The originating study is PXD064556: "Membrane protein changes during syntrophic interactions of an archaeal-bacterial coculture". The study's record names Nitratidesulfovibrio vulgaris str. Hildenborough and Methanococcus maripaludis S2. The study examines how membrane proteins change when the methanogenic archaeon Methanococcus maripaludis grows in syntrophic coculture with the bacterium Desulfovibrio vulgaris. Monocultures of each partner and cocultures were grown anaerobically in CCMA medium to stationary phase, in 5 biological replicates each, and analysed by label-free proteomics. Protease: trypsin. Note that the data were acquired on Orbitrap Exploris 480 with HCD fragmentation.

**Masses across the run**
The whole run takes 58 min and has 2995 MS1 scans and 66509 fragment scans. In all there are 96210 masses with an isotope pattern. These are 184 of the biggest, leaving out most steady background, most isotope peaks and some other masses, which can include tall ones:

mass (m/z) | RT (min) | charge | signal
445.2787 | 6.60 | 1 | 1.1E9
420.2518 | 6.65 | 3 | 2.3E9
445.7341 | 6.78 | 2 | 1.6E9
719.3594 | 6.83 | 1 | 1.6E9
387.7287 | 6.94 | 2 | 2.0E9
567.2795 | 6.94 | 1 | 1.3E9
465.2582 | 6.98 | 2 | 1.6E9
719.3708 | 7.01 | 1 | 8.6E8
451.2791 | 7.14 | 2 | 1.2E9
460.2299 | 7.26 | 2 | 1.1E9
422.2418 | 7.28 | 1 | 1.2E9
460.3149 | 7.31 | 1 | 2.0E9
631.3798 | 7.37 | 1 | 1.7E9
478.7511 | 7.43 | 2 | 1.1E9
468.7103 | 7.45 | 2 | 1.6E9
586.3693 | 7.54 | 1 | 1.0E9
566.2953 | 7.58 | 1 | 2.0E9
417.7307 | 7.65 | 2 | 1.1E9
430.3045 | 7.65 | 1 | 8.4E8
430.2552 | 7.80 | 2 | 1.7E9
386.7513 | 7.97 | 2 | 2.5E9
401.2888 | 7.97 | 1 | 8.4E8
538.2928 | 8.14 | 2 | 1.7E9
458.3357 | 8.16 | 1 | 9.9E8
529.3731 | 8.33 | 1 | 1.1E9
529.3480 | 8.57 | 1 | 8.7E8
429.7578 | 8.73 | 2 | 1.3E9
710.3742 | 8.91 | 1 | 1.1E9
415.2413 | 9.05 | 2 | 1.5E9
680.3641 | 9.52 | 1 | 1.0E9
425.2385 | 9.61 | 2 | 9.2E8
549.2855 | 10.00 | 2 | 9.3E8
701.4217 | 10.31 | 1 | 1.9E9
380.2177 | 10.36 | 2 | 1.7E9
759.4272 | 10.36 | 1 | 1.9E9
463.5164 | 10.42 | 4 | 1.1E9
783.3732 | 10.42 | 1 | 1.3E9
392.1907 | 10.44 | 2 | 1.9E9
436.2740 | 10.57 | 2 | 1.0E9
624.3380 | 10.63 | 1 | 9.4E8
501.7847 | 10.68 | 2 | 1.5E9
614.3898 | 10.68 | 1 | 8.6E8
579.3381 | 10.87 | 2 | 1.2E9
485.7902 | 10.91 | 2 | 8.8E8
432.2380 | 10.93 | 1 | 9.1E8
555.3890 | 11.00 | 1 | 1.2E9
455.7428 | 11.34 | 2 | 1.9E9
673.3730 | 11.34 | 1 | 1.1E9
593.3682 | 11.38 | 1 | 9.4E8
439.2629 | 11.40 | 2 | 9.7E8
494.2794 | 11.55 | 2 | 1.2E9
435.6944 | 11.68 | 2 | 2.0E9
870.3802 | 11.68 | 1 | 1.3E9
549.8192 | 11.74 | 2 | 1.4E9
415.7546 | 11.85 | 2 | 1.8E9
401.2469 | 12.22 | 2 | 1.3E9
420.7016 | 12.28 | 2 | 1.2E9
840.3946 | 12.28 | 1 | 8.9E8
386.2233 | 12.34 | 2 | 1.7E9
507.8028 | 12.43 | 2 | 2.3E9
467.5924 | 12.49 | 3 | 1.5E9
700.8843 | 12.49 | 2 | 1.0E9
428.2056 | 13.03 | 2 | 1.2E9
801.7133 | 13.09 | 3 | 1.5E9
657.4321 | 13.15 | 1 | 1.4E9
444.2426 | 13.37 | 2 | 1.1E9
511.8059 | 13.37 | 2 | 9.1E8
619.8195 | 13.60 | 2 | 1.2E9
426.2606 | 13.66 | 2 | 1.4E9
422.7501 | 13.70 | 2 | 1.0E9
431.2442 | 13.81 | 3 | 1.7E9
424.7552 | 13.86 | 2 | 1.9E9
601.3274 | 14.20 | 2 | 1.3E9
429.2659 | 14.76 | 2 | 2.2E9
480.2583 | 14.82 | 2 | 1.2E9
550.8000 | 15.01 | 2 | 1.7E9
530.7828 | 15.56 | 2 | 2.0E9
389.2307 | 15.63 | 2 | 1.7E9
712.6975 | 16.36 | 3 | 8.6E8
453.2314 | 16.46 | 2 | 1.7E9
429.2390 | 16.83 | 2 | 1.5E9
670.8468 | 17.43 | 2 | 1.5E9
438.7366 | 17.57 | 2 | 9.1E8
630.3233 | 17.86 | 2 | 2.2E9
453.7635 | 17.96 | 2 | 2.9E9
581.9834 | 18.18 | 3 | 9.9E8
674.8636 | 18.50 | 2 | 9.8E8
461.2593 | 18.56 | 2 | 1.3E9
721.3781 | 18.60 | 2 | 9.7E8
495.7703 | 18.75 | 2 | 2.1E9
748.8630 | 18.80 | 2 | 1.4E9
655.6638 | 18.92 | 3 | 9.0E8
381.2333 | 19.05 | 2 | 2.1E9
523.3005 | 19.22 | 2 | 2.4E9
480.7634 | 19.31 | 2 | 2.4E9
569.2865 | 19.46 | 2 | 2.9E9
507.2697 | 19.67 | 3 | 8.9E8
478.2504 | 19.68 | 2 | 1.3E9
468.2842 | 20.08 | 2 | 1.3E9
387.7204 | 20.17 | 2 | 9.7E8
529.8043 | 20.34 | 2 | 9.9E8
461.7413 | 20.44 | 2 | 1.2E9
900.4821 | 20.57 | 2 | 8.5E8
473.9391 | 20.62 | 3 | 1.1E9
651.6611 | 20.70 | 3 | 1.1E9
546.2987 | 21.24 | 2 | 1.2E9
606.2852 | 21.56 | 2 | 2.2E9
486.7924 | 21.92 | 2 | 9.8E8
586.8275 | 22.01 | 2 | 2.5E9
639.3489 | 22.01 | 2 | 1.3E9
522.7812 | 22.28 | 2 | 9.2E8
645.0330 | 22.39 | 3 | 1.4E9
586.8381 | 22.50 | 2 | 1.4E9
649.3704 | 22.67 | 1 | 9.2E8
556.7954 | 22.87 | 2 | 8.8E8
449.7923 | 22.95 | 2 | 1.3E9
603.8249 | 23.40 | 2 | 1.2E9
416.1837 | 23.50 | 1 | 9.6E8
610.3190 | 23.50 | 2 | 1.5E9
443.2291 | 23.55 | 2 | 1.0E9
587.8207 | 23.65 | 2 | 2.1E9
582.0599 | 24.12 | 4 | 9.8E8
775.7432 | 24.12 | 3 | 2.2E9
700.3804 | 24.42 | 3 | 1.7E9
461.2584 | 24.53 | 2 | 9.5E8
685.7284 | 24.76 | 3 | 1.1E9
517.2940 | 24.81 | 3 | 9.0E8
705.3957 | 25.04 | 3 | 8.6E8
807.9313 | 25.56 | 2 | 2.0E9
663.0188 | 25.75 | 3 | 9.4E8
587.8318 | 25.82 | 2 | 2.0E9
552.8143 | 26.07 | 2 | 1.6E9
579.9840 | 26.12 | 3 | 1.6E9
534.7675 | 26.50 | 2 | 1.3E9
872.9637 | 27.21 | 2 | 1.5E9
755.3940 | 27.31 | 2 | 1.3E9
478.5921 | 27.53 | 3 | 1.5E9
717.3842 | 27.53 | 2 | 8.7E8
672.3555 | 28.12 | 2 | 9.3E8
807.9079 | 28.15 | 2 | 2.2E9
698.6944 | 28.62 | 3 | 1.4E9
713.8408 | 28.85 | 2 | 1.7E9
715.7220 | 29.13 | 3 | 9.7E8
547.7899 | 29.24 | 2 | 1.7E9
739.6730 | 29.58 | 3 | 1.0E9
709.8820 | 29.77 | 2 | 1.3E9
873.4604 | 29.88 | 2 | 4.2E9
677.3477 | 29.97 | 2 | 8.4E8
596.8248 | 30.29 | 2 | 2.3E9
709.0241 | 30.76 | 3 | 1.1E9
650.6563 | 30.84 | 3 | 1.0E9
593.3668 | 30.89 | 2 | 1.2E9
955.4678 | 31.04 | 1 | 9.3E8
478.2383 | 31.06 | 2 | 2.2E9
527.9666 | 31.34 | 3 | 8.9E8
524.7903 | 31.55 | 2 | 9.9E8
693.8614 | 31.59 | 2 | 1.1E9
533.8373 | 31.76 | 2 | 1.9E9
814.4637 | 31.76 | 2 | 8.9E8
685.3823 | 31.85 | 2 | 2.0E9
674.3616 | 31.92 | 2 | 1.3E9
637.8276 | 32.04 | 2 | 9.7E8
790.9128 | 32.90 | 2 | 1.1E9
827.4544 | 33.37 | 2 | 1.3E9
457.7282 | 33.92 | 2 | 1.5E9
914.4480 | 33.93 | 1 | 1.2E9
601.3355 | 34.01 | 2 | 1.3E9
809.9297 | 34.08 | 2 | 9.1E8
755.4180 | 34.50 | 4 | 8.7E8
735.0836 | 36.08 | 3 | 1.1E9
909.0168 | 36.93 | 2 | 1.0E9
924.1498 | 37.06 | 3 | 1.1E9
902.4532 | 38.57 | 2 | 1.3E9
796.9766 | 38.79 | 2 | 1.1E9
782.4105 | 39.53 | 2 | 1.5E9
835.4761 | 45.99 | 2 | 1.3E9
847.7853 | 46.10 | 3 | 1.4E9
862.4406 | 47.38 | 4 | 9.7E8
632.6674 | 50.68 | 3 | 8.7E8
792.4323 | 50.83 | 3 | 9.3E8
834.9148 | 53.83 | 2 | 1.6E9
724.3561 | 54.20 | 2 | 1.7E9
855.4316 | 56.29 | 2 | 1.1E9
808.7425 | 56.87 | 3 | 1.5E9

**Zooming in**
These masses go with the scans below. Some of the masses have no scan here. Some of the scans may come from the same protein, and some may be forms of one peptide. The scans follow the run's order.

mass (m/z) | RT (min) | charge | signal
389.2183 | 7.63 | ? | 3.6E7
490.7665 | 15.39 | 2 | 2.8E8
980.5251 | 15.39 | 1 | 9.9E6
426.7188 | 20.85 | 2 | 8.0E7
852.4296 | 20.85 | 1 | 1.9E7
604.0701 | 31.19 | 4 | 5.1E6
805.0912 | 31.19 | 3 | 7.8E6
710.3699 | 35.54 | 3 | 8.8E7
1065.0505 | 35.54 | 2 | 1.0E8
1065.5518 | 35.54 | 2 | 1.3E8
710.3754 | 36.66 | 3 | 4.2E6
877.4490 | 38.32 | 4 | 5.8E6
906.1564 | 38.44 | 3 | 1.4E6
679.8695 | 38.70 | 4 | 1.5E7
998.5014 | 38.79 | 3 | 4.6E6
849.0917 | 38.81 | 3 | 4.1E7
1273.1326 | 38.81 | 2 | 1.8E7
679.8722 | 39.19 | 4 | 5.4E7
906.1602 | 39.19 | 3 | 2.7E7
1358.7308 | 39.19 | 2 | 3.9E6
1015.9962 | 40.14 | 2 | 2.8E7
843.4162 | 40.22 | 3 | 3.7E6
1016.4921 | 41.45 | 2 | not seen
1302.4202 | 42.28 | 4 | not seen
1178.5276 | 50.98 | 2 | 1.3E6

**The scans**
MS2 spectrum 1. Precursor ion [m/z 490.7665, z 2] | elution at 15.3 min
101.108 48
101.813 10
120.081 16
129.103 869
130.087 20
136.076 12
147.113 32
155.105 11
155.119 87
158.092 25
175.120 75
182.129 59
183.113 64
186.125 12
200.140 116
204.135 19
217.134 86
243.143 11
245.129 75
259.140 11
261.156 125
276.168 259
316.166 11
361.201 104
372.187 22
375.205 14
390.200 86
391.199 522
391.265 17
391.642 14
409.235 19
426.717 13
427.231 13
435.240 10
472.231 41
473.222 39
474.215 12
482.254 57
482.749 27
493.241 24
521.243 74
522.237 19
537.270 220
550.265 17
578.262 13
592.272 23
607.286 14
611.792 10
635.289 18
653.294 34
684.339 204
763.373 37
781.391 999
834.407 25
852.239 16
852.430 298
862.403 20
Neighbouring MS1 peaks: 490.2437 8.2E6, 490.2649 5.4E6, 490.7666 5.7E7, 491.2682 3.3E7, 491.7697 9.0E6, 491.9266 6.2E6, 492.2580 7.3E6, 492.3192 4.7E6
First choice: KAPFFEGGK (0.99)
Source protein: Thioredoxin peroxidase (DVU_2247, Q729V1, Nitratidesulfovibrio vulgaris)
Peak identities: 101.108 [a1]; 120.081 [F immonium]; 129.103 [y1-H2O]; 130.087 [y1-NH3]; 147.113 [y1]; 182.129 [b2-H2O]; 183.113 [b2-NH3]; 186.125 [y2-H2O]; 200.140 [b2]; 204.135 [y2]; 217.134 [internal PF-CO]; 245.129 [internal PF]; 261.156 [y3]; 316.166 [internal APF]; 372.187 [y4-H2O]; 390.200 [y4]; 391.199 [y7^2]; 426.717 [y8^2]; 427.231 [b4-NH3]; 482.254 [parent-NH3^2]; 521.243 [internal PFFE]; 537.270 [y5]; 578.262 [internal PFFEG]; 635.289 [internal PFFEGG]; 684.339 [y6]; 763.373 [y7-H2O]; 781.391 [y7]; 852.430 [y8]

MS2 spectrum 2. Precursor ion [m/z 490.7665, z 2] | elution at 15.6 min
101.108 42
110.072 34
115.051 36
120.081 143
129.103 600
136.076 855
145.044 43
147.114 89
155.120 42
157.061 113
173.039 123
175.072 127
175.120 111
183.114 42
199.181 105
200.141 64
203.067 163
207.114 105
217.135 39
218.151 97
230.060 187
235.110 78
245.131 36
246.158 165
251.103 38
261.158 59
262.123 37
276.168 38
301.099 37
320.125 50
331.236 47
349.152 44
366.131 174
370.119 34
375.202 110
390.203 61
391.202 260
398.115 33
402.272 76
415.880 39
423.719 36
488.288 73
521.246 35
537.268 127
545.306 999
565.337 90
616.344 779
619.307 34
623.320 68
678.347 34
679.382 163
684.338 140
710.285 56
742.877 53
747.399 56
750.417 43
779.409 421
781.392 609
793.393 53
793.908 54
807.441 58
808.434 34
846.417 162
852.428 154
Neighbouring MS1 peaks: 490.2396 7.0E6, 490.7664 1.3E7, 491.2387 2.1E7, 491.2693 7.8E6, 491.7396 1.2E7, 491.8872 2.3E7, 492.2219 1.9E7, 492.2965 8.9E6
The same precursor as scan 1 and at about the same time. The peaks in common include that scan's y1, y3, y4, y5, y6, y7, y7^2 and y8.
First choice: KAPFFEGGK (0.99)
Source protein: Thioredoxin peroxidase (DVU_2247, Q729V1, Nitratidesulfovibrio vulgaris)
Peak identities: 101.108 [a1]; 120.081 [F immonium]; 129.103 [y1-H2O]; 147.114 [y1]; 183.114 [b2-NH3]; 200.141 [b2]; 261.158 [y3]; 390.203 [y4]; 391.202 [y7^2]; 537.268 [y5]; 684.338 [y6]; 781.392 [y7]; 852.428 [y8]
Apparently also in the isolation window: SDYAGLEAR [z=2] - 175.120 [y1]; 203.067 [b2]; 246.158 [y2]; 366.131 [b3]; 375.202 [y3]; 488.288 [y4]; 545.306 [y5]; 616.344 [y6]; 779.409 [y7]

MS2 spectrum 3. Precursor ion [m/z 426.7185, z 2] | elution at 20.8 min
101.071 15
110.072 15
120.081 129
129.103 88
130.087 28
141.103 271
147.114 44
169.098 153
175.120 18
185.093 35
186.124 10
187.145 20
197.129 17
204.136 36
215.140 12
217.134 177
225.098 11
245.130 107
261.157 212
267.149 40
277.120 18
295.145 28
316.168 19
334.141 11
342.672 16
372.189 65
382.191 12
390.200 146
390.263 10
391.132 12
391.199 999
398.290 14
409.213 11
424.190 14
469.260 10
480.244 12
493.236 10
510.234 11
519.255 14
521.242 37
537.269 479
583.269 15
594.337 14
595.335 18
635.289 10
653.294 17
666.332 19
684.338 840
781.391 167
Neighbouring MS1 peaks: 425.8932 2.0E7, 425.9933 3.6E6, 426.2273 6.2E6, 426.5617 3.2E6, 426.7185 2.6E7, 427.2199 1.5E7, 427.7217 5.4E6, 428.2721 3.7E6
Relative to scan 1, this peptide measures about 128.10 Da lighter. The peaks in common include that scan's y1, y2, y3, y4, y5, y6, y7 and y7^2.
First choice: APFFEGGK (0.99)
Source protein: Thioredoxin peroxidase (DVU_2247, Q729V1, Nitratidesulfovibrio vulgaris)
Peak identities: 120.081 [F immonium]; 129.103 [y1-H2O]; 130.087 [y1-NH3]; 141.103 [a2]; 147.114 [y1]; 169.098 [b2]; 186.124 [y2-H2O]; 204.136 [y2]; 217.134 [internal PF-CO]; 245.130 [internal PF]; 261.157 [y3]; 267.149 [internal FF-CO]; 277.120 [internal FE]; 295.145 [internal FF]; 316.168 [b3]; 334.141 [internal FEG]; 342.672 [y6^2]; 372.189 [y4-H2O]; 382.191 [y7-H2O^2]; 390.200 [y4]; 391.199 [y7^2]; 424.190 [internal FFE]; 519.255 [y5-H2O]; 521.242 [internal PFFE]; 537.269 [y5]; 635.289 [internal PFFEGG]; 666.332 [y6-H2O]; 684.338 [y6]; 781.391 [y7]

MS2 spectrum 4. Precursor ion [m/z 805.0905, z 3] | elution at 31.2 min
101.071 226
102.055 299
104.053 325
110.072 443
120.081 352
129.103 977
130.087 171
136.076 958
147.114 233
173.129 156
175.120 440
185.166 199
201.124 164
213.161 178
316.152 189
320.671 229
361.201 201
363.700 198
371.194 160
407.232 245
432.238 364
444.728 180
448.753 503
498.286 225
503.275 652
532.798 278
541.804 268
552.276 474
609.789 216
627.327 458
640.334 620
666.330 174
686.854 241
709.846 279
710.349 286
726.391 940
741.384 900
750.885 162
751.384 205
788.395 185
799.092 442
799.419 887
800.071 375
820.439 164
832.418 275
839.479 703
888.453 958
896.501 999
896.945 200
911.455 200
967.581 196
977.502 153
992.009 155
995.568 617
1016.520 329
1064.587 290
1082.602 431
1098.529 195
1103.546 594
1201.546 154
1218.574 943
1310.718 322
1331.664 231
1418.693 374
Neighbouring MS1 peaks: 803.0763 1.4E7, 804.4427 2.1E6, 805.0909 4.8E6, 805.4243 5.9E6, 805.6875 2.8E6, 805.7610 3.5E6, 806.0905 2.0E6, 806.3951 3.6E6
First choice: QRNVEVIGVSIDSQFTHAAWR (0.99)
Source protein: Thioredoxin peroxidase (DVU_2247, Q729V1, Nitratidesulfovibrio vulgaris)
Peak identities: 101.071 [a1]; 102.055 [E immonium]; 110.072 [H immonium]; 120.081 [F immonium]; 173.129 [internal SI-CO]; 175.120 [y1]; 185.166 [internal VI-CO]; 201.124 [internal SI]; 213.161 [internal VI]; 316.152 [internal SID]; 320.671 [y5^2]; 361.201 [y2]; 363.700 [b6^2]; 371.194 [y6^2]; 432.238 [y3]; 444.728 [y7^2]; 448.753 [b8^2]; 498.286 [b4]; 503.275 [y4]; 532.798 [b10-H2O^2]; 541.804 [b10^2]; 552.276 [y9^2]; 609.789 [y10^2]; 627.327 [b5]; 640.334 [y5]; 666.330 [y11^2]; 709.846 [y12^2]; 710.349 [y12^2 iso1]; 726.391 [b6]; 741.384 [y6]; 799.092 [parent-H2O^3]; 799.419 [parent-NH3^3]; 839.479 [b7]; 888.453 [y7]; 896.501 [b8]; 967.581 [a9]; 995.568 [b9]; 1016.520 [y8]; 1064.587 [b10-H2O]; 1082.602 [b10]; 1103.546 [y9]; 1201.546 [y10-NH3]; 1218.574 [y10]; 1310.718 [b12]; 1331.664 [y11]; 1418.693 [y12]

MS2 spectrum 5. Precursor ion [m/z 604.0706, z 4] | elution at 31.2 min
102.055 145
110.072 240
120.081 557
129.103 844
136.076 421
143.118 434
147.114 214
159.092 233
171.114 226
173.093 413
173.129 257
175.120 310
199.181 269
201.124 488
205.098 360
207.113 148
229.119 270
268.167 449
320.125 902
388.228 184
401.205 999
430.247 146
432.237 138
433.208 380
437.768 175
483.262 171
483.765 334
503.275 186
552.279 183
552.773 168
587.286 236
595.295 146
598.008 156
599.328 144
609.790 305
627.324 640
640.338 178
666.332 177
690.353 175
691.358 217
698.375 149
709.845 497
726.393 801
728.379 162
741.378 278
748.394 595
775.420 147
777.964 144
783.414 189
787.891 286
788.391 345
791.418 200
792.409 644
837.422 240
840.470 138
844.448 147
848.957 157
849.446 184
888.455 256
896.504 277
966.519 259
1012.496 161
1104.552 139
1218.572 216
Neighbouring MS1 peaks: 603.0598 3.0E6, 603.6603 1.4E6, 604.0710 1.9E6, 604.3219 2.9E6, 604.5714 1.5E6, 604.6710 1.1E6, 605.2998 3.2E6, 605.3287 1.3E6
The same neutral mass as scan 4, at another charge and at about the same time. Shared peaks include that scan's y5, y6, y7, y9^2, y10, y10^2, y11^2 and y12^2.
First choice: QRNVEVIGVSIDSQFTHAAWR (0.99)
Source protein: Thioredoxin peroxidase (DVU_2247, Q729V1, Nitratidesulfovibrio vulgaris)
Peak identities: 102.055 [E immonium]; 110.072 [H immonium]; 120.081 [F immonium]; 159.092 [W immonium]; 175.120 [y1]; 432.237 [y3]; 503.275 [y4]; 552.279 [y9^2]; 599.328 [a5]; 609.790 [y10^2]; 627.324 [b5]; 640.338 [y5]; 666.332 [y11^2]; 709.845 [y12^2]; 726.393 [b6]; 741.378 [y6]; 787.891 [y14^2]; 788.391 [y14^2 iso1]; 844.448 [y15^2]; 888.455 [y7]; 896.504 [b8]; 1218.572 [y10]

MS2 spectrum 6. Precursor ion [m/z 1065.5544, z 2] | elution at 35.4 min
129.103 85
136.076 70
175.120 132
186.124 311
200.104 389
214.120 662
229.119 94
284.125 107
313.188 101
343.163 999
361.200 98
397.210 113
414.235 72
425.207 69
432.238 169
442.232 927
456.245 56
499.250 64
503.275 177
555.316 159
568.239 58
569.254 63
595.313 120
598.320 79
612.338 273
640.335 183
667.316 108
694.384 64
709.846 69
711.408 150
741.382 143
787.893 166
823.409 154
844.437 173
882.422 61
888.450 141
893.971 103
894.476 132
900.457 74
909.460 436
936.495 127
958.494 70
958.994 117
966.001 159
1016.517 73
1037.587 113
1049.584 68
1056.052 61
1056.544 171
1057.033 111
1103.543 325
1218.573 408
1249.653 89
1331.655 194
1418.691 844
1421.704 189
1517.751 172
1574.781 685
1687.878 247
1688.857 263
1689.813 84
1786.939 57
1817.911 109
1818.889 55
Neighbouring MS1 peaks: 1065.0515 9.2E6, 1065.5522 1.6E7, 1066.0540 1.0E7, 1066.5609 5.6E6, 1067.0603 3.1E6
First choice: NVEVIGVSIDSQFTHAAWR picked at isotope +1 (0.99)
Source protein: Thioredoxin peroxidase (DVU_2247, Q729V1, Nitratidesulfovibrio vulgaris)
Peak identities: 175.120 [y1]; 186.124 [a2]; 214.120 [b2]; 229.119 [internal VE]; 343.163 [b3]; 361.200 [y2]; 414.235 [a4]; 425.207 [b4-NH3]; 432.238 [y3]; 442.232 [b4]; 503.275 [y4]; 555.316 [b5]; 595.313 [b6-NH3]; 612.338 [b6]; 640.335 [y5]; 694.384 [b7-NH3]; 709.846 [y12^2]; 711.408 [b7]; 741.382 [y6]; 787.893 [y14^2]; 844.437 [y15^2]; 888.450 [y7]; 893.971 [y16^2]; 894.476 [y16^2 iso1]; 958.494 [y17^2]; 958.994 [y17^2 iso1]; 1016.517 [y8]; 1103.543 [y9]; 1218.573 [y10]; 1331.655 [y11]; 1418.691 [y12]; 1517.751 [y13]; 1574.781 [y14]; 1786.939 [y16]

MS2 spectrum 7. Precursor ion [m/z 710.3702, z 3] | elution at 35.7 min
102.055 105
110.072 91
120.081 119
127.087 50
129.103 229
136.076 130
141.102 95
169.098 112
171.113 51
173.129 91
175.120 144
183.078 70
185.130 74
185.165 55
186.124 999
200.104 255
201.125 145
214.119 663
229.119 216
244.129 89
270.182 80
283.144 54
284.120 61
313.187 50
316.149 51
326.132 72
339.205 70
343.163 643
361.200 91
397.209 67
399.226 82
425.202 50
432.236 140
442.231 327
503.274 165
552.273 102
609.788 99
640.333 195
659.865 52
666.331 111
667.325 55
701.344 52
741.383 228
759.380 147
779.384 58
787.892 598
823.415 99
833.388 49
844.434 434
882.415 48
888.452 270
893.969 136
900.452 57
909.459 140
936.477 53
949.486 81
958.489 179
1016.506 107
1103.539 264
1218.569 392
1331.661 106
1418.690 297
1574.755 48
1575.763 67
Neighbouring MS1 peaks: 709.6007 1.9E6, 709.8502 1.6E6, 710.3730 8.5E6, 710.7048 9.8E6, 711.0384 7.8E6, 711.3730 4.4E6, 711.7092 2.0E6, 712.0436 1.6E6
Relative to scan 4, the neutral mass is about 284.16 Da lighter. Shared peaks include scan 4's y8, y9, y9^2, y10, y10^2, y11, y11^2 and y12. Shifted by that mass: scan 4's b4 to 214.119 (b2 here), b5 to 343.163 (b3 here), b6 to 442.231 (b4 here).
First choice: NVEVIGVSIDSQFTHAAWR (0.99)
Source protein: Thioredoxin peroxidase (DVU_2247, Q729V1, Nitratidesulfovibrio vulgaris)
Peak identities: 102.055 [E immonium]; 110.072 [H immonium]; 120.081 [F immonium]; 171.113 [internal IG]; 173.129 [internal SI-CO]; 175.120 [y1]; 186.124 [a2]; 201.125 [internal SI]; 214.119 [b2]; 229.119 [internal VE]; 244.129 [internal GVS]; 270.182 [internal VIG]; 316.149 [internal SID]; 326.132 [b3-NH3]; 343.163 [b3]; 361.200 [y2]; 399.226 [internal EVIG]; 425.202 [b4-NH3]; 432.236 [y3]; 442.231 [b4]; 503.274 [y4]; 552.273 [y9^2]; 609.788 [y10^2]; 640.333 [y5]; 666.331 [y11^2]; 741.383 [y6]; 759.380 [y13^2]; 779.384 [y14-NH3^2]; 787.892 [y14^2]; 844.434 [y15^2]; 888.452 [y7]; 893.969 [y16^2]; 949.486 [y17-H2O^2]; 958.489 [y17^2]; 1016.506 [y8]; 1103.539 [y9]; 1218.569 [y10]; 1331.661 [y11]; 1418.690 [y12]

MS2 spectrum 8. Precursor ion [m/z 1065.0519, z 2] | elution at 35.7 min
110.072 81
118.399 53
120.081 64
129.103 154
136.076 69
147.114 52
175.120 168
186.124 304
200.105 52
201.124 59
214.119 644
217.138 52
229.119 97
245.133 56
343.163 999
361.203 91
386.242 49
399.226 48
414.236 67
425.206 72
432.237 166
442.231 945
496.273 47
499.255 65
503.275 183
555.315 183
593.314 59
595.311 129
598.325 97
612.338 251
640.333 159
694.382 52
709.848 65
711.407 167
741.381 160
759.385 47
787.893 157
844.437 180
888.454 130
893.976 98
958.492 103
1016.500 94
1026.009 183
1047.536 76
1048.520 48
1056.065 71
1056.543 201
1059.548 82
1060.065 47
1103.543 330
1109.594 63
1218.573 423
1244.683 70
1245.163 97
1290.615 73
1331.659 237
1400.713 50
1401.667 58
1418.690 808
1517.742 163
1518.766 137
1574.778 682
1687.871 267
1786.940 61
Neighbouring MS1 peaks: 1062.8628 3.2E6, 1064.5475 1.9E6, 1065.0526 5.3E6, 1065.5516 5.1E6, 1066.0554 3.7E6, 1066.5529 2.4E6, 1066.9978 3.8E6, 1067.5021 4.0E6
The same neutral mass as scan 7, in a different charge state and at about the same time. Recurring here: that scan's y10, y11, y12, y13^2, y14^2, y15^2, y16^2 and y17^2.
First choice: NVEVIGVSIDSQFTHAAWR (0.99)
Source protein: Thioredoxin peroxidase (DVU_2247, Q729V1, Nitratidesulfovibrio vulgaris)
Peak identities: 110.072 [H immonium]; 120.081 [F immonium]; 175.120 [y1]; 186.124 [a2]; 201.124 [internal SI]; 214.119 [b2]; 229.119 [internal VE]; 343.163 [b3]; 361.203 [y2]; 399.226 [internal EVIG]; 414.236 [a4]; 425.206 [b4-NH3]; 432.237 [y3]; 442.231 [b4]; 503.275 [y4]; 555.315 [b5]; 595.311 [b6-NH3]; 612.338 [b6]; 640.333 [y5]; 694.382 [b7-NH3]; 709.848 [y12^2]; 711.407 [b7]; 741.381 [y6]; 759.385 [y13^2]; 787.893 [y14^2]; 844.437 [y15^2]; 888.454 [y7]; 893.976 [y16^2]; 958.492 [y17^2]; 1056.543 [parent-NH3^2]; 1103.543 [y9]; 1218.573 [y10]; 1331.659 [y11]; 1401.667 [y12-NH3]; 1418.690 [y12]; 1574.778 [y14]; 1687.871 [y15]; 1786.940 [y16]

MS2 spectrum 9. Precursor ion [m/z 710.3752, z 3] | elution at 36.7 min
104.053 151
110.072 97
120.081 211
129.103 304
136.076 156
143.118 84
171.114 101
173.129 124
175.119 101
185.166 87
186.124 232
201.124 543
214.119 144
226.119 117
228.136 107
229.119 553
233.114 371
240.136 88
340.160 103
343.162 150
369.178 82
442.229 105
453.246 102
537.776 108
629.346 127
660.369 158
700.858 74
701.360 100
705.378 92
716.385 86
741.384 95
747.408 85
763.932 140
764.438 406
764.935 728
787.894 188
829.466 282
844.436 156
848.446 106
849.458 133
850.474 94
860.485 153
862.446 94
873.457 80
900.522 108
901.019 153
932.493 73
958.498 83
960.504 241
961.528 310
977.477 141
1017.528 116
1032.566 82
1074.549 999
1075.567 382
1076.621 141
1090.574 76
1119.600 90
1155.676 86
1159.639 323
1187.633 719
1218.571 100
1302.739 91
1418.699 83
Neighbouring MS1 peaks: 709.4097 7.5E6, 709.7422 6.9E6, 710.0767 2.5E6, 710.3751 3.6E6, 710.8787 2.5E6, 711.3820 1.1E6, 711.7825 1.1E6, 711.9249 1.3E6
The same neutral mass as scan 8, in a different charge state. Recurring here: scan 8's b4, y1, y6, y10, y12, y14^2, y15^2 and y17^2.
First choice: NVEVIGVSIDSQFTHAAWR (0.90)
Source protein: Thioredoxin peroxidase (DVU_2247, Q729V1, Nitratidesulfovibrio vulgaris)
Peak identities: 110.072 [H immonium]; 120.081 [F immonium]; 175.119 [y1]; 186.124 [a2]; 214.119 [b2]; 343.162 [b3]; 442.229 [b4]; 741.384 [y6]; 787.894 [y14^2]; 844.436 [y15^2]; 958.498 [y17^2]; 1218.571 [y10]; 1418.699 [y12]

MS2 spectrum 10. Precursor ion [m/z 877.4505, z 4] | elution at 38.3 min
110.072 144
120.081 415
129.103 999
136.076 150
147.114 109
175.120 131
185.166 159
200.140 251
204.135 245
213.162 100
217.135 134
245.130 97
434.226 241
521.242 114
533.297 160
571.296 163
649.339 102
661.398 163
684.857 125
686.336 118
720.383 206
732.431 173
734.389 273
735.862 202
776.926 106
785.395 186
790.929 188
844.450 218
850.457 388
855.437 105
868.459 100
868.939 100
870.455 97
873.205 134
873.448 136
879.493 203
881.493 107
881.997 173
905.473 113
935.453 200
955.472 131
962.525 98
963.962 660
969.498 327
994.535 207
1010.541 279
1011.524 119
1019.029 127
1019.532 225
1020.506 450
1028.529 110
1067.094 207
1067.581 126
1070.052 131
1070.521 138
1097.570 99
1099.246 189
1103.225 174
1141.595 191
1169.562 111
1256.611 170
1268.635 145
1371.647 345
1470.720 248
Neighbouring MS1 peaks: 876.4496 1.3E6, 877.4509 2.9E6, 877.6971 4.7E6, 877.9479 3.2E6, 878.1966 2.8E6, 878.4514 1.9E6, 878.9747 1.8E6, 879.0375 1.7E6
Against scan 1, this peptide measures about 2526.25 Da heavier. Shared peaks include scan 1's b2, y1 and y2.
First choice: KAPFFEGGKTFSAVLGNGEVVDDFDFAKVTEGK (0.99)
Source protein: Thioredoxin peroxidase (DVU_2247, Q729V1, Nitratidesulfovibrio vulgaris)
Peak identities: 120.081 [F immonium]; 129.103 [y1-H2O]; 147.114 [y1]; 185.166 [internal VL-CO]; 200.140 [b2]; 204.135 [y2]; 213.162 [internal VL]; 217.135 [internal PF-CO]; 245.130 [internal PF]; 434.226 [y4]; 521.242 [internal PFFE]; 533.297 [y5]; 571.296 [y10^2]; 649.339 [b12^2]; 661.398 [y6]; 684.857 [b13^2]; 686.336 [y12^2]; 720.383 [b6]; 732.431 [y7]; 734.389 [b14^2]; 735.862 [y13^2]; 785.395 [y14^2]; 790.929 [b15^2]; 873.205 [parent-NH3^4]; 879.493 [y8]; 935.453 [y17^2]; 962.525 [b9]; 963.962 [y18^2]; 969.498 [b19^2]; 994.535 [y9]; 1019.029 [b20^2]; 1019.532 [b20^2 iso1]; 1020.506 [y19^2]; 1070.052 [y20^2]; 1103.225 [y31^3]; 1141.595 [y10]; 1256.611 [y11]; 1371.647 [y12]; 1470.720 [y13]

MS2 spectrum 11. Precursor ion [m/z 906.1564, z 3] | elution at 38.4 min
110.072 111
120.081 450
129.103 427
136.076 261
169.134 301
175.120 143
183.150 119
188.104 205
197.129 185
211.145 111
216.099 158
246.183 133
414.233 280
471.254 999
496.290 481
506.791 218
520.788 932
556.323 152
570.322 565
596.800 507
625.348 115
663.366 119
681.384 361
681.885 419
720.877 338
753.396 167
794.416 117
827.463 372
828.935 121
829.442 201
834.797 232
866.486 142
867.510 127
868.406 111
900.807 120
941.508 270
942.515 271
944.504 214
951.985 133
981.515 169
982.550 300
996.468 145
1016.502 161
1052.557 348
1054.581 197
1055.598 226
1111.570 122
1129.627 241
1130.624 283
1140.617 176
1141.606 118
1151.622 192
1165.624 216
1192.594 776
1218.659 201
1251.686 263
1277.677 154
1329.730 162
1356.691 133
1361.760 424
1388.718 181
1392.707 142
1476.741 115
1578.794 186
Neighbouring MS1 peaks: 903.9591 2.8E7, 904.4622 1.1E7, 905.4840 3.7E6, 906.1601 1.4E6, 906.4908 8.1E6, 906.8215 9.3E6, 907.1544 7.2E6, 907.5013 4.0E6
First choice: NTPVDKGGIGPVGYPLVADIQHELAR (0.90)
Source protein: Thioredoxin peroxidase (DVU_2247, Q729V1, Nitratidesulfovibrio vulgaris)
Peak identities: 110.072 [H immonium]; 136.076 [Y immonium]; 175.120 [y1]; 188.104 [a2]; 216.099 [b2]; 471.254 [y4-NH3]; 625.348 [y5]; 681.384 [y12^2]; 681.885 [y12^2 iso1]; 753.396 [y6]; 866.486 [y7]; 981.515 [y8]; 1052.557 [y9]; 1151.622 [y10]; 1361.760 [y12]
Apparently also in the isolation window: REPLPPHNVVWDFSVEELQQAKV [z=3] - 246.183 [y2]; 496.290 [b4]; 944.504 [y8]; 1277.677 [y11]; 1392.707 [y12]; 1578.794 [y13]

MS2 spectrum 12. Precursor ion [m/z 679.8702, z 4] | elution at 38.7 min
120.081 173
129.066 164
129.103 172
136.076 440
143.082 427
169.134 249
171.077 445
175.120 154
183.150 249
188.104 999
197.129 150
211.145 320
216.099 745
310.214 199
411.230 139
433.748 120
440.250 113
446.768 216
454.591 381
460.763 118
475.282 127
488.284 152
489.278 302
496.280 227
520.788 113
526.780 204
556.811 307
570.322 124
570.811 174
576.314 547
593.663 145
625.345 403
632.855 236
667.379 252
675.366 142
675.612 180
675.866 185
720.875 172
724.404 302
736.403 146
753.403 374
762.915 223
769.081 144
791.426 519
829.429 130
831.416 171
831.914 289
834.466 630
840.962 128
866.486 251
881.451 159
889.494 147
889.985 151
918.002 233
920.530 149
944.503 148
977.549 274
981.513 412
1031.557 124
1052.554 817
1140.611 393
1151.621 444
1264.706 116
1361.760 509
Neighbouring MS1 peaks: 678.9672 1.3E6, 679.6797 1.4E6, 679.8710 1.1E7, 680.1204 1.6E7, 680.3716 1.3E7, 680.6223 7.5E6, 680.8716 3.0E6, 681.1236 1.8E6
The same neutral mass as scan 11, in a different charge state and at about the same time. Shared peaks include scan 11's y1, y5, y6, y7, y8, y9, y10 and y12.
First choice: NTPVDKGGIGPVGYPLVADIQHELAR (0.99)
Source protein: Thioredoxin peroxidase (DVU_2247, Q729V1, Nitratidesulfovibrio vulgaris)
Peak identities: 136.076 [Y immonium]; 169.134 [internal PV-CO]; 175.120 [y1]; 183.150 [internal PL-CO]; 188.104 [a2]; 197.129 [internal PV]; 211.145 [internal PL]; 216.099 [b2]; 310.214 [internal PLV]; 433.748 [y7^2]; 440.250 [internal PVDK]; 454.591 [y12^3]; 488.284 [y4]; 496.280 [internal PLVAD]; 526.780 [y9^2]; 576.314 [y10^2]; 625.345 [y5]; 632.855 [y11^2]; 675.366 [parent-H2O^4]; 675.612 [parent-NH3^4]; 675.866 [parent-NH3^4 iso1]; 753.403 [y6]; 762.915 [y13^2]; 769.081 [y22^3]; 791.426 [y14^2]; 834.466 [y24^3]; 840.962 [y15^2]; 866.486 [y7]; 889.494 [y16^2]; 918.002 [y17^2]; 981.513 [y8]; 1031.557 [y20^2]; 1052.554 [y9]; 1151.621 [y10]; 1264.706 [y11]; 1361.760 [y12]

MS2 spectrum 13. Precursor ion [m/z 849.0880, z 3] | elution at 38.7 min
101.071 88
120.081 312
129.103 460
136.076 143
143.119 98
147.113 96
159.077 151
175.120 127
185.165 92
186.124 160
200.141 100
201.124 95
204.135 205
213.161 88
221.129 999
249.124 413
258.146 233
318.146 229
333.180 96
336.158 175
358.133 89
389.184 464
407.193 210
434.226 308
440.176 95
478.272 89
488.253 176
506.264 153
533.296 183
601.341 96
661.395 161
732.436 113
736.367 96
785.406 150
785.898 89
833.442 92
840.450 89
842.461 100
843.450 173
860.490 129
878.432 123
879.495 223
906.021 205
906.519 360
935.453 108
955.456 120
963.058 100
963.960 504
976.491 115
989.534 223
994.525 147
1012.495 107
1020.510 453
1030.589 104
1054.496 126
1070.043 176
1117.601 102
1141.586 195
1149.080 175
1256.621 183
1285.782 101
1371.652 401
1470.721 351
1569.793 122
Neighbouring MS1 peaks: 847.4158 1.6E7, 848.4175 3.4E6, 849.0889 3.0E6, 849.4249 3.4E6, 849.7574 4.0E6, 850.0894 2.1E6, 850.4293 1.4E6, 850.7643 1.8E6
Against scan 10, this peptide measures about 961.53 Da lighter. The peaks in common include that scan's y11, y12, y13, y14^2, y17^2, y18^2, y19^2 and y20^2.
First choice: TFSAVLGNGEVVDDFDFAKVTEGK (0.99)
Source protein: Thioredoxin peroxidase (DVU_2247, Q729V1, Nitratidesulfovibrio vulgaris)
Peak identities: 120.081 [F immonium]; 129.103 [y1-H2O]; 147.113 [y1]; 159.077 [internal SA]; 185.165 [internal VL-CO]; 186.124 [y2-H2O]; 200.141 [internal AK]; 201.124 [internal VT]; 204.135 [y2]; 213.161 [internal VL]; 221.129 [a2]; 249.124 [b2]; 258.146 [y5-H2O^2]; 318.146 [b3-H2O]; 333.180 [y3]; 336.158 [b3]; 389.184 [b4-H2O]; 407.193 [b4]; 434.226 [y4]; 478.272 [a5]; 488.253 [b5-H2O]; 506.264 [b5]; 533.296 [y5]; 601.341 [b6-H2O]; 661.395 [y6]; 732.436 [y7]; 785.406 [y14^2]; 878.432 [y16^2]; 879.495 [y8]; 935.453 [y17^2]; 955.456 [y18-NH3^2]; 963.960 [y18^2]; 976.491 [b10]; 994.525 [y9]; 1020.510 [y19^2]; 1070.043 [y20^2]; 1141.586 [y10]; 1149.080 [y22^2]; 1256.621 [y11]; 1371.652 [y12]; 1470.721 [y13]; 1569.793 [y14]

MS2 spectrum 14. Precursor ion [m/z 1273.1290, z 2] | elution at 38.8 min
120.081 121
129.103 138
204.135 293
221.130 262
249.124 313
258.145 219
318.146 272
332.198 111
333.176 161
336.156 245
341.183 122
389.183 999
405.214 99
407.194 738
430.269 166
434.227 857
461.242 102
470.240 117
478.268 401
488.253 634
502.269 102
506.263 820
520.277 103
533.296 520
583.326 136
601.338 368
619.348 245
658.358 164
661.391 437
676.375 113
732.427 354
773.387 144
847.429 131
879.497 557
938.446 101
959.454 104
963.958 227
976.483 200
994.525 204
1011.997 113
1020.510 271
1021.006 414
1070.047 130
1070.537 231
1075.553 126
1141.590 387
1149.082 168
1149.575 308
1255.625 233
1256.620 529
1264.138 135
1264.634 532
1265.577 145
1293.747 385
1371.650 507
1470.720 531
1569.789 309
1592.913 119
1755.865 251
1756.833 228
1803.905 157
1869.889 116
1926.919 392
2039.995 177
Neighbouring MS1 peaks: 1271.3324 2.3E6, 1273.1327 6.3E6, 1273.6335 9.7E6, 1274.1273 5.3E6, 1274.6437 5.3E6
The same neutral mass as scan 13, in a different charge state and at about the same time. The peaks in common include scan 13's y11, y12, y13, y14, y18^2, y19^2, y20^2 and y22^2.
First choice: TFSAVLGNGEVVDDFDFAKVTEGK (0.99)
Source protein: Thioredoxin peroxidase (DVU_2247, Q729V1, Nitratidesulfovibrio vulgaris)
Peak identities: 120.081 [F immonium]; 129.103 [y1-H2O]; 204.135 [y2]; 221.130 [a2]; 249.124 [b2]; 258.145 [internal SAV]; 318.146 [b3-H2O]; 333.176 [y3]; 336.156 [b3]; 389.183 [b4-H2O]; 405.214 [internal FSAV]; 407.194 [b4]; 434.227 [y4]; 478.268 [a5]; 488.253 [b5-H2O]; 506.263 [b5]; 533.296 [y5]; 601.338 [b6-H2O]; 619.348 [b6]; 658.358 [b7-H2O]; 661.391 [y6]; 676.375 [b7]; 732.427 [y7]; 773.387 [b8-NH3]; 847.429 [b9]; 879.497 [y8]; 959.454 [b10-NH3]; 963.958 [y18^2]; 976.483 [b10]; 994.525 [y9]; 1011.997 [y19-NH3^2]; 1020.510 [y19^2]; 1021.006 [y19^2 iso1]; 1070.047 [y20^2]; 1075.553 [b11]; 1141.590 [y10]; 1149.082 [y22^2]; 1149.575 [y22^2 iso1]; 1256.620 [y11]; 1264.138 [parent-H2O^2]; 1371.650 [y12]; 1470.720 [y13]; 1569.789 [y14]; 1755.865 [y16]; 1869.889 [y17]; 1926.919 [y18]; 2039.995 [y19]

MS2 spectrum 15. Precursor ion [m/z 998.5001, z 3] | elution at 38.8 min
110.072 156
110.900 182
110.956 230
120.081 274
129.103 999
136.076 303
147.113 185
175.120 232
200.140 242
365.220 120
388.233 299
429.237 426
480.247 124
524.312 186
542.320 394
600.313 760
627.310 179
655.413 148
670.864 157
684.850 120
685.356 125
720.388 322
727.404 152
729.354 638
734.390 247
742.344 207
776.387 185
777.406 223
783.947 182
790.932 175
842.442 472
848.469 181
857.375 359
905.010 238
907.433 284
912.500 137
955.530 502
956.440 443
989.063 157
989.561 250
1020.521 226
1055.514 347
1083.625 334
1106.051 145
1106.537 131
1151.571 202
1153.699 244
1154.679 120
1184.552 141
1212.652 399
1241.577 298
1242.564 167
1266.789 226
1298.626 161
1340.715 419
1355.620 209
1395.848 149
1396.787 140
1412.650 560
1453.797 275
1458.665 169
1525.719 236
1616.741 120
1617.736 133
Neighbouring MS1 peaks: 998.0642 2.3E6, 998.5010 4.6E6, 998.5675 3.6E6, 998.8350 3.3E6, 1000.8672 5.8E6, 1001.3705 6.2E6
First choice: KAPFFEGGKTFSAVLGNGEVVDDFDFAK picked at isotope +1 (0.99)
Source protein: Thioredoxin peroxidase (DVU_2247, Q729V1, Nitratidesulfovibrio vulgaris)
Peak identities: 120.081 [F immonium]; 129.103 [y1-H2O]; 147.113 [y1]; 200.140 [b2]; 365.220 [y3]; 480.247 [y4]; 627.310 [y5]; 684.850 [b13^2]; 685.356 [b13^2 iso1]; 734.390 [b14^2]; 742.344 [y6]; 777.406 [b7]; 790.932 [b15^2]; 857.375 [y7]; 956.440 [y8]; 1055.514 [y9]; 1184.552 [y10]; 1241.577 [y11]; 1355.620 [y12]; 1412.650 [y13]; 1525.719 [y14]

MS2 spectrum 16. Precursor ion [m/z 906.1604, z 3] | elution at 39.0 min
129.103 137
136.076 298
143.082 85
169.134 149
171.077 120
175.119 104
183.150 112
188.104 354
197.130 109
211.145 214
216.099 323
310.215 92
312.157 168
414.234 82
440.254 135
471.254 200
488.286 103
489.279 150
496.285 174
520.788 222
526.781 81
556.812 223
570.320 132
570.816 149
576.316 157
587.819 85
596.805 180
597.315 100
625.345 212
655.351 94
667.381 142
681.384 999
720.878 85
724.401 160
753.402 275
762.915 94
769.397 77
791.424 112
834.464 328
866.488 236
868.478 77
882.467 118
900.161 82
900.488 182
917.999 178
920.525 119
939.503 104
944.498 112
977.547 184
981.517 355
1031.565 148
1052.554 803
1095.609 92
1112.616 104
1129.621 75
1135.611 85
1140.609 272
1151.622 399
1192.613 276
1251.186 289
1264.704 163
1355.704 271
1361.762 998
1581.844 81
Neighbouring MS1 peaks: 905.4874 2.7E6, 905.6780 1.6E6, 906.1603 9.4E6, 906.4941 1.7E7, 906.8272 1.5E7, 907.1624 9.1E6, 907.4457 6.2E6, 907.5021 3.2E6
The same neutral mass as scan 12, at another charge and at about the same time. The peaks in common include that scan's y10^2, y11, y12, y13^2, y14^2, y17^2, y20^2 and y24^3.
First choice: NTPVDKGGIGPVGYPLVADIQHELAR (0.99)
Source protein: Thioredoxin peroxidase (DVU_2247, Q729V1, Nitratidesulfovibrio vulgaris)
Peak identities: 136.076 [Y immonium]; 169.134 [internal PV-CO]; 175.119 [y1]; 183.150 [internal PL-CO]; 188.104 [a2]; 197.130 [internal PV]; 211.145 [internal PL]; 216.099 [b2]; 310.215 [internal PLV]; 312.157 [internal PVD]; 440.254 [internal PVDK]; 471.254 [y4-NH3]; 488.286 [y4]; 526.781 [y9^2]; 576.316 [y10^2]; 587.819 [b13-H2O^2]; 625.345 [y5]; 655.351 [b6]; 681.384 [y12^2]; 753.402 [y6]; 762.915 [y13^2]; 791.424 [y14^2]; 834.464 [y24^3]; 866.488 [y7]; 868.478 [b18^2]; 882.467 [b9]; 900.161 [parent-H2O^3]; 900.488 [parent-NH3^3]; 917.999 [y17^2]; 939.503 [b10]; 981.517 [y8]; 1031.565 [y20^2]; 1052.554 [y9]; 1095.609 [y21^2]; 1135.611 [b12]; 1151.622 [y10]; 1251.186 [y24^2]; 1264.704 [y11]; 1355.704 [b14]; 1361.762 [y12]; 1581.844 [y14]

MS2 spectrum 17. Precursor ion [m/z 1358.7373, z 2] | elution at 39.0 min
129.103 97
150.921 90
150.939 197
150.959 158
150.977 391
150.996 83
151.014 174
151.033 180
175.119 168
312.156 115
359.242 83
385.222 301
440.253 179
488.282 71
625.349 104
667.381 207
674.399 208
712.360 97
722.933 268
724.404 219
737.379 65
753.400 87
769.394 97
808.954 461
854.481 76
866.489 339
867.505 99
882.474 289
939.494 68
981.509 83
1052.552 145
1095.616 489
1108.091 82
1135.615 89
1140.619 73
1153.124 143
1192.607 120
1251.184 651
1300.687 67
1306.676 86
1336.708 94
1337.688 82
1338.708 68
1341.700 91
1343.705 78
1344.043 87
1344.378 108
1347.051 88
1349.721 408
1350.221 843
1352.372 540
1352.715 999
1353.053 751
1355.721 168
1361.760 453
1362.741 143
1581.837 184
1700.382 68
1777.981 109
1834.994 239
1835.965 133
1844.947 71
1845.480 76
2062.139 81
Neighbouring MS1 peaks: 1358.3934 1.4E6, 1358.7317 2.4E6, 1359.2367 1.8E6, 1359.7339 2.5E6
The same neutral mass as scan 16, at another charge and at about the same time. The peaks in common include that scan's y6, y7, y8, y9, y12, y14, y21^2 and y24^2.
First choice: NTPVDKGGIGPVGYPLVADIQHELAR (0.99)
Source protein: Thioredoxin peroxidase (DVU_2247, Q729V1, Nitratidesulfovibrio vulgaris)
Peak identities: 175.119 [y1]; 312.156 [internal PVD]; 359.242 [y3]; 440.253 [internal PVDK]; 488.282 [y4]; 625.349 [y5]; 712.360 [b7]; 753.400 [y6]; 769.394 [b8]; 854.481 [a9]; 866.489 [y7]; 882.474 [b9]; 939.494 [b10]; 981.509 [y8]; 1052.552 [y9]; 1095.616 [y21^2]; 1135.615 [b12]; 1153.124 [y22^2]; 1251.184 [y24^2]; 1337.688 [b14-H2O]; 1349.721 [parent-H2O^2]; 1350.221 [parent-NH3^2]; 1355.721 [b14]; 1361.760 [y12]; 1581.837 [y14]; 1777.981 [y16]; 1834.994 [y17]; 2062.139 [y20]

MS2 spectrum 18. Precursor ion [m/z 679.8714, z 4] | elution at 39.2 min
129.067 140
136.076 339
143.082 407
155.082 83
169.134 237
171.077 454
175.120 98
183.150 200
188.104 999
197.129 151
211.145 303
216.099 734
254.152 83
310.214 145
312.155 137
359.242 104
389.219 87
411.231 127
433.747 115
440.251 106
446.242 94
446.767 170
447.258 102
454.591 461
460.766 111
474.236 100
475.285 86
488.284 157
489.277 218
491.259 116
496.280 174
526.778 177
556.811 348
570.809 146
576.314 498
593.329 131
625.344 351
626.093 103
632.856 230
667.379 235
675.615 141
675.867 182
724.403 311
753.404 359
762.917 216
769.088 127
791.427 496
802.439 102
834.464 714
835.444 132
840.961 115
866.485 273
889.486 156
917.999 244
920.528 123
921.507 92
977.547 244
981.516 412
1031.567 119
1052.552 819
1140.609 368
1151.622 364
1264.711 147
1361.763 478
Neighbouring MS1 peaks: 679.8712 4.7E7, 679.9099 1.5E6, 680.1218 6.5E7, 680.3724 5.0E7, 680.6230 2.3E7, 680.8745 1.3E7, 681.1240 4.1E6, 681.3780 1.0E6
The same neutral mass as scan 16, at another charge and at about the same time. Recurring here: scan 16's y10^2, y11, y12, y13^2, y14^2, y17^2, y20^2 and y24^3.
First choice: NTPVDKGGIGPVGYPLVADIQHELAR (0.99)
Source protein: Thioredoxin peroxidase (DVU_2247, Q729V1, Nitratidesulfovibrio vulgaris)
Peak identities: 136.076 [Y immonium]; 155.082 [internal GP]; 169.134 [internal PV-CO]; 175.120 [y1]; 183.150 [internal PL-CO]; 188.104 [a2]; 197.129 [internal PV]; 211.145 [internal PL]; 216.099 [b2]; 254.152 [internal GPV]; 310.214 [internal PLV]; 312.155 [internal PVD]; 359.242 [y3]; 433.747 [y7^2]; 440.251 [internal PVDK]; 454.591 [y12^3]; 488.284 [y4]; 491.259 [y8^2]; 496.280 [internal PLVAD]; 526.778 [y9^2]; 576.314 [y10^2]; 593.329 [y16^3]; 625.344 [y5]; 626.093 [y24^4]; 632.856 [y11^2]; 675.615 [parent-NH3^4]; 675.867 [parent-NH3^4 iso1]; 753.404 [y6]; 762.917 [y13^2]; 769.088 [y22^3]; 791.427 [y14^2]; 834.464 [y24^3]; 840.961 [y15^2]; 866.485 [y7]; 889.486 [y16^2]; 917.999 [y17^2]; 981.516 [y8]; 1031.567 [y20^2]; 1052.552 [y9]; 1151.622 [y10]; 1264.711 [y11]; 1361.763 [y12]

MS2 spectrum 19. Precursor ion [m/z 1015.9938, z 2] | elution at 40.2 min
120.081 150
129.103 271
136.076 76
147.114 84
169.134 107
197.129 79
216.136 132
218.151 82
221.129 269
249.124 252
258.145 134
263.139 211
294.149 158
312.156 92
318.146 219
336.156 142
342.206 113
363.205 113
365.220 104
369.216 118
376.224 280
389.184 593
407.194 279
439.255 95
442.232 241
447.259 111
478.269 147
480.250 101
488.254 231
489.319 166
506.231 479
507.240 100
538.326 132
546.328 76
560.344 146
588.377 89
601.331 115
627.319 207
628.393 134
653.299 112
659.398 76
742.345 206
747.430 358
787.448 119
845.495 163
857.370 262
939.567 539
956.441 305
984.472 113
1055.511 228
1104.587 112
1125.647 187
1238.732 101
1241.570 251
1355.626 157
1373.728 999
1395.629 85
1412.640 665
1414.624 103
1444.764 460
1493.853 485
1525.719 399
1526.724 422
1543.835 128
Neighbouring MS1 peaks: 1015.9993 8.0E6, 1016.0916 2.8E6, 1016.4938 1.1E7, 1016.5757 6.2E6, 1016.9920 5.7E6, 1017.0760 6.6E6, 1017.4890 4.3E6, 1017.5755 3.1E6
Relative to scan 13, this peptide measures about 514.27 Da lighter. The peaks in common include that scan's b2, b3, b4 and y1. Moved by the same mass: scan 13's y8 to 365.220 (y3 here), y9 to 480.250 (y4 here), y10 to 627.319 (y5 here), y11 to 742.345 (y6 here), y12 to 857.370 (y7 here).
First choice: TFSAVLGNGEVVDDFDFAK (0.99)
Source protein: Thioredoxin peroxidase (DVU_2247, Q729V1, Nitratidesulfovibrio vulgaris)
Peak identities: 120.081 [F immonium]; 129.103 [y1-H2O]; 147.114 [y1]; 218.151 [y2]; 221.129 [a2]; 249.124 [b2]; 258.145 [internal SAV]; 318.146 [b3-H2O]; 336.156 [b3]; 365.220 [y3]; 389.184 [b4-H2O]; 407.194 [b4]; 480.250 [y4]; 488.254 [b5-H2O]; 627.319 [y5]; 742.345 [y6]; 857.370 [y7]; 956.441 [y8]; 1055.511 [y9]; 1241.570 [y11]; 1355.626 [y12]; 1412.640 [y13]; 1525.719 [y14]; 1526.724 [y14 iso1]
Apparently also in the isolation window: VYLLVAPTASMVGAVQISGR [z=2] - 263.139 [b2]; 376.224 [b3]; 588.377 [b5]; 787.448 [y8]; 1104.587 [y11]; 1373.728 [y14]; 1444.764 [y15]; 1543.835 [y16]

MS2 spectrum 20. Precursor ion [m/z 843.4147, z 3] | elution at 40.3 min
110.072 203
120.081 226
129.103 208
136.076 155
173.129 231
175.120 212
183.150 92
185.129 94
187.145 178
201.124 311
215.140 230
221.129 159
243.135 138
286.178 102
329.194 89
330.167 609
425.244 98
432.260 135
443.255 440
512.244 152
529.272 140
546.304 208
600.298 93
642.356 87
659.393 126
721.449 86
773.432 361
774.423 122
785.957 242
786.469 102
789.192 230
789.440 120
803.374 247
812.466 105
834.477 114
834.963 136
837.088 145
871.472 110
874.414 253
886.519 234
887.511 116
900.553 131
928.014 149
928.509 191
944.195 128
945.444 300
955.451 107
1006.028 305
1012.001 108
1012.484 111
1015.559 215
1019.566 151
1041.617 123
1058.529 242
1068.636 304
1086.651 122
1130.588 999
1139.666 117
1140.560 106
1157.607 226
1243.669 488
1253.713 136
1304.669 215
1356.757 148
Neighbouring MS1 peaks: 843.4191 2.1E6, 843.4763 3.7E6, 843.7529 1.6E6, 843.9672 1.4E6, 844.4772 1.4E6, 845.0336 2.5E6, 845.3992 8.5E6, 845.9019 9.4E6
First choice: no reliable match

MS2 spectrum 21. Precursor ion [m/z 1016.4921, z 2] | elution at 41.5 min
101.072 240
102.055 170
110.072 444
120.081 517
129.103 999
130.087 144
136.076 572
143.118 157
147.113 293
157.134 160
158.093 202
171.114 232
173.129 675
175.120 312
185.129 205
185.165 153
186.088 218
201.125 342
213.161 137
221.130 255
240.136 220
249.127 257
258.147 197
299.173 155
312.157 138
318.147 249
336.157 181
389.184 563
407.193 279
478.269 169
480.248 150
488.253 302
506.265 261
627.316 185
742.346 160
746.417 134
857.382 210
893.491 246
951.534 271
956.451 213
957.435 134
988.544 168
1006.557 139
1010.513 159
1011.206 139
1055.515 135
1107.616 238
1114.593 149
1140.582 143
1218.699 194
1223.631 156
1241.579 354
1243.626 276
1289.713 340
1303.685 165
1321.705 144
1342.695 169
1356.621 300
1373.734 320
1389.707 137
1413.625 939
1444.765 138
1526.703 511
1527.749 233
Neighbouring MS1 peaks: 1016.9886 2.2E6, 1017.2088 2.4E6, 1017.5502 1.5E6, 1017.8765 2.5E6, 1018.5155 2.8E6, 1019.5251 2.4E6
Compared with scan 19, the neutral mass is about 1.00 Da heavier. Recurring here: scan 19's y1, y4, y5, y6, y7, y8, y9 and y11. Moved by the same mass: scan 19's y12 to 1356.621, y13 to 1413.625, y14 to 1526.703.
First choice: TFSAVLGN(+0.98)GEVVDDFDFAK (0.99)
Source protein: Thioredoxin peroxidase (DVU_2247, Q729V1, Nitratidesulfovibrio vulgaris)
Peak identities: 102.055 [E immonium]; 120.081 [F immonium]; 129.103 [y1-H2O]; 130.087 [y1-NH3]; 143.118 [internal AV-CO]; 147.113 [y1]; 171.114 [internal AV]; 185.165 [internal VL-CO]; 201.125 [y2-NH3]; 213.161 [internal VL]; 221.130 [a2]; 240.136 [internal SAV-H2O]; 249.127 [b2]; 258.147 [internal SAV]; 318.147 [b3-H2O]; 336.157 [b3]; 389.184 [b4-H2O]; 407.193 [b4]; 478.269 [a5]; 480.248 [y4]; 488.253 [b5-H2O]; 506.265 [b5]; 627.316 [y5]; 742.346 [y6]; 857.382 [y7]; 956.451 [y8]; 957.435 [y18-NH3^2]; 1055.515 [y9]; 1241.579 [y11]; 1356.621 [y12]; 1413.625 [y13]; 1526.703 [y14]

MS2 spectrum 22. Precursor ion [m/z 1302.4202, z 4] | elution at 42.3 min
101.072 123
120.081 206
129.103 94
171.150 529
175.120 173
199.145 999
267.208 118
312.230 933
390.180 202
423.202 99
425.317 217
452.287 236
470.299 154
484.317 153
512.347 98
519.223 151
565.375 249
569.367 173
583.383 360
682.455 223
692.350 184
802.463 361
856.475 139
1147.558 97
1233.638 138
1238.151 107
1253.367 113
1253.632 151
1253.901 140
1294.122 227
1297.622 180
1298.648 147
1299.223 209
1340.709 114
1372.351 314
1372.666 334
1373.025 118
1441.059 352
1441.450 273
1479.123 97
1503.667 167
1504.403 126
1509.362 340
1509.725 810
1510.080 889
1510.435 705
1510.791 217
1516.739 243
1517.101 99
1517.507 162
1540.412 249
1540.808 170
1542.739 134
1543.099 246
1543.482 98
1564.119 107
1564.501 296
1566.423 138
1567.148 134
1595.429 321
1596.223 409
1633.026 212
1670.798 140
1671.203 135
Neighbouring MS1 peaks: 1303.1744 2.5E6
First choice: no confident match

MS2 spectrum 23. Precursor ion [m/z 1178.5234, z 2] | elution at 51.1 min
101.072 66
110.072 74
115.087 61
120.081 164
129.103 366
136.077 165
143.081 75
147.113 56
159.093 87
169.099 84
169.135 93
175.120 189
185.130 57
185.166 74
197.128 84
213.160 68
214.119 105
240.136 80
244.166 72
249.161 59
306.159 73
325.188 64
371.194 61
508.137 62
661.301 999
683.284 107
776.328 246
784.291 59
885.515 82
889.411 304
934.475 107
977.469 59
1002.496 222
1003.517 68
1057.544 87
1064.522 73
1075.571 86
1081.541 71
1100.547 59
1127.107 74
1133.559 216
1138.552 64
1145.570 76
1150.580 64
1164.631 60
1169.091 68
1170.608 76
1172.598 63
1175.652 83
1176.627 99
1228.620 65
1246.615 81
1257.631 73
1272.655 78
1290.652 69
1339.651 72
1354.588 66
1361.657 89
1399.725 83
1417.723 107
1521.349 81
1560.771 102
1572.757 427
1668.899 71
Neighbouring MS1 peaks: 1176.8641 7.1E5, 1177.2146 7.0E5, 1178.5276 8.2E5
First choice: unidentified

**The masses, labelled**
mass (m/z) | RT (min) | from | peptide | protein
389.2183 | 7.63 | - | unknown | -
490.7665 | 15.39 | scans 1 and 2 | KAPFFEGGK | Thioredoxin peroxidase (Q729V1)
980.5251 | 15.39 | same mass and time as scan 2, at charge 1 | KAPFFEGGK | Thioredoxin peroxidase (Q729V1)
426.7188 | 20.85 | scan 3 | APFFEGGK | Thioredoxin peroxidase (Q729V1)
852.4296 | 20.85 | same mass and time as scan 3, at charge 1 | APFFEGGK | Thioredoxin peroxidase (Q729V1)
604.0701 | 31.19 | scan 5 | QRNVEVIGVSIDSQFTHAAWR | Thioredoxin peroxidase (Q729V1)
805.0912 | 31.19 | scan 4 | QRNVEVIGVSIDSQFTHAAWR | Thioredoxin peroxidase (Q729V1)
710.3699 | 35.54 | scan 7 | NVEVIGVSIDSQFTHAAWR | Thioredoxin peroxidase (Q729V1)
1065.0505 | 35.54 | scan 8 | NVEVIGVSIDSQFTHAAWR | Thioredoxin peroxidase (Q729V1)
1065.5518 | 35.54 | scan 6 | NVEVIGVSIDSQFTHAAWR picked at isotope +1 | Thioredoxin peroxidase (Q729V1)
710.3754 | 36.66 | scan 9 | NVEVIGVSIDSQFTHAAWR | Thioredoxin peroxidase (Q729V1)
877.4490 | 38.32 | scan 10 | KAPFFEGGKTFSAVLGNGEVVDDFDFAKVTEGK | Thioredoxin peroxidase (Q729V1)
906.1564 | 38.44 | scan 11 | NTPVDKGGIGPVGYPLVADIQHELAR | Thioredoxin peroxidase (Q729V1)
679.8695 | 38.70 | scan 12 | NTPVDKGGIGPVGYPLVADIQHELAR | Thioredoxin peroxidase (Q729V1)
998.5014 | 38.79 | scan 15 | KAPFFEGGKTFSAVLGNGEVVDDFDFAK picked at isotope +1 | Thioredoxin peroxidase (Q729V1)
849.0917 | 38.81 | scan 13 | TFSAVLGNGEVVDDFDFAKVTEGK | Thioredoxin peroxidase (Q729V1)
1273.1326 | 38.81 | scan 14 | TFSAVLGNGEVVDDFDFAKVTEGK | Thioredoxin peroxidase (Q729V1)
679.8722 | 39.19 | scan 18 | NTPVDKGGIGPVGYPLVADIQHELAR | Thioredoxin peroxidase (Q729V1)
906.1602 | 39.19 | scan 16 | NTPVDKGGIGPVGYPLVADIQHELAR | Thioredoxin peroxidase (Q729V1)
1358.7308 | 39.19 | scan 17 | NTPVDKGGIGPVGYPLVADIQHELAR | Thioredoxin peroxidase (Q729V1)
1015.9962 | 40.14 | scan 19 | TFSAVLGNGEVVDDFDFAK | Thioredoxin peroxidase (Q729V1)
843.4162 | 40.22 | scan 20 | unknown | -
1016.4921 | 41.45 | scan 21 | TFSAVLGN(+0.98)GEVVDDFDFAK | Thioredoxin peroxidase (Q729V1)
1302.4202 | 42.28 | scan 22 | unknown | -
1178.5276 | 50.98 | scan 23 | unknown | -

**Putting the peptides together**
- Scans 1, 2, 3, 4, 5, 6, 7, 8, 9, 10, 11, 12, 13, 14, 15, 16, 17, 18, 19 and 21: 9 peptides of Thioredoxin peroxidase (DVU_2247, Q729V1, Nitratidesulfovibrio vulgaris). These scans cover residues 8-40 and 71-117 of its 204 residues.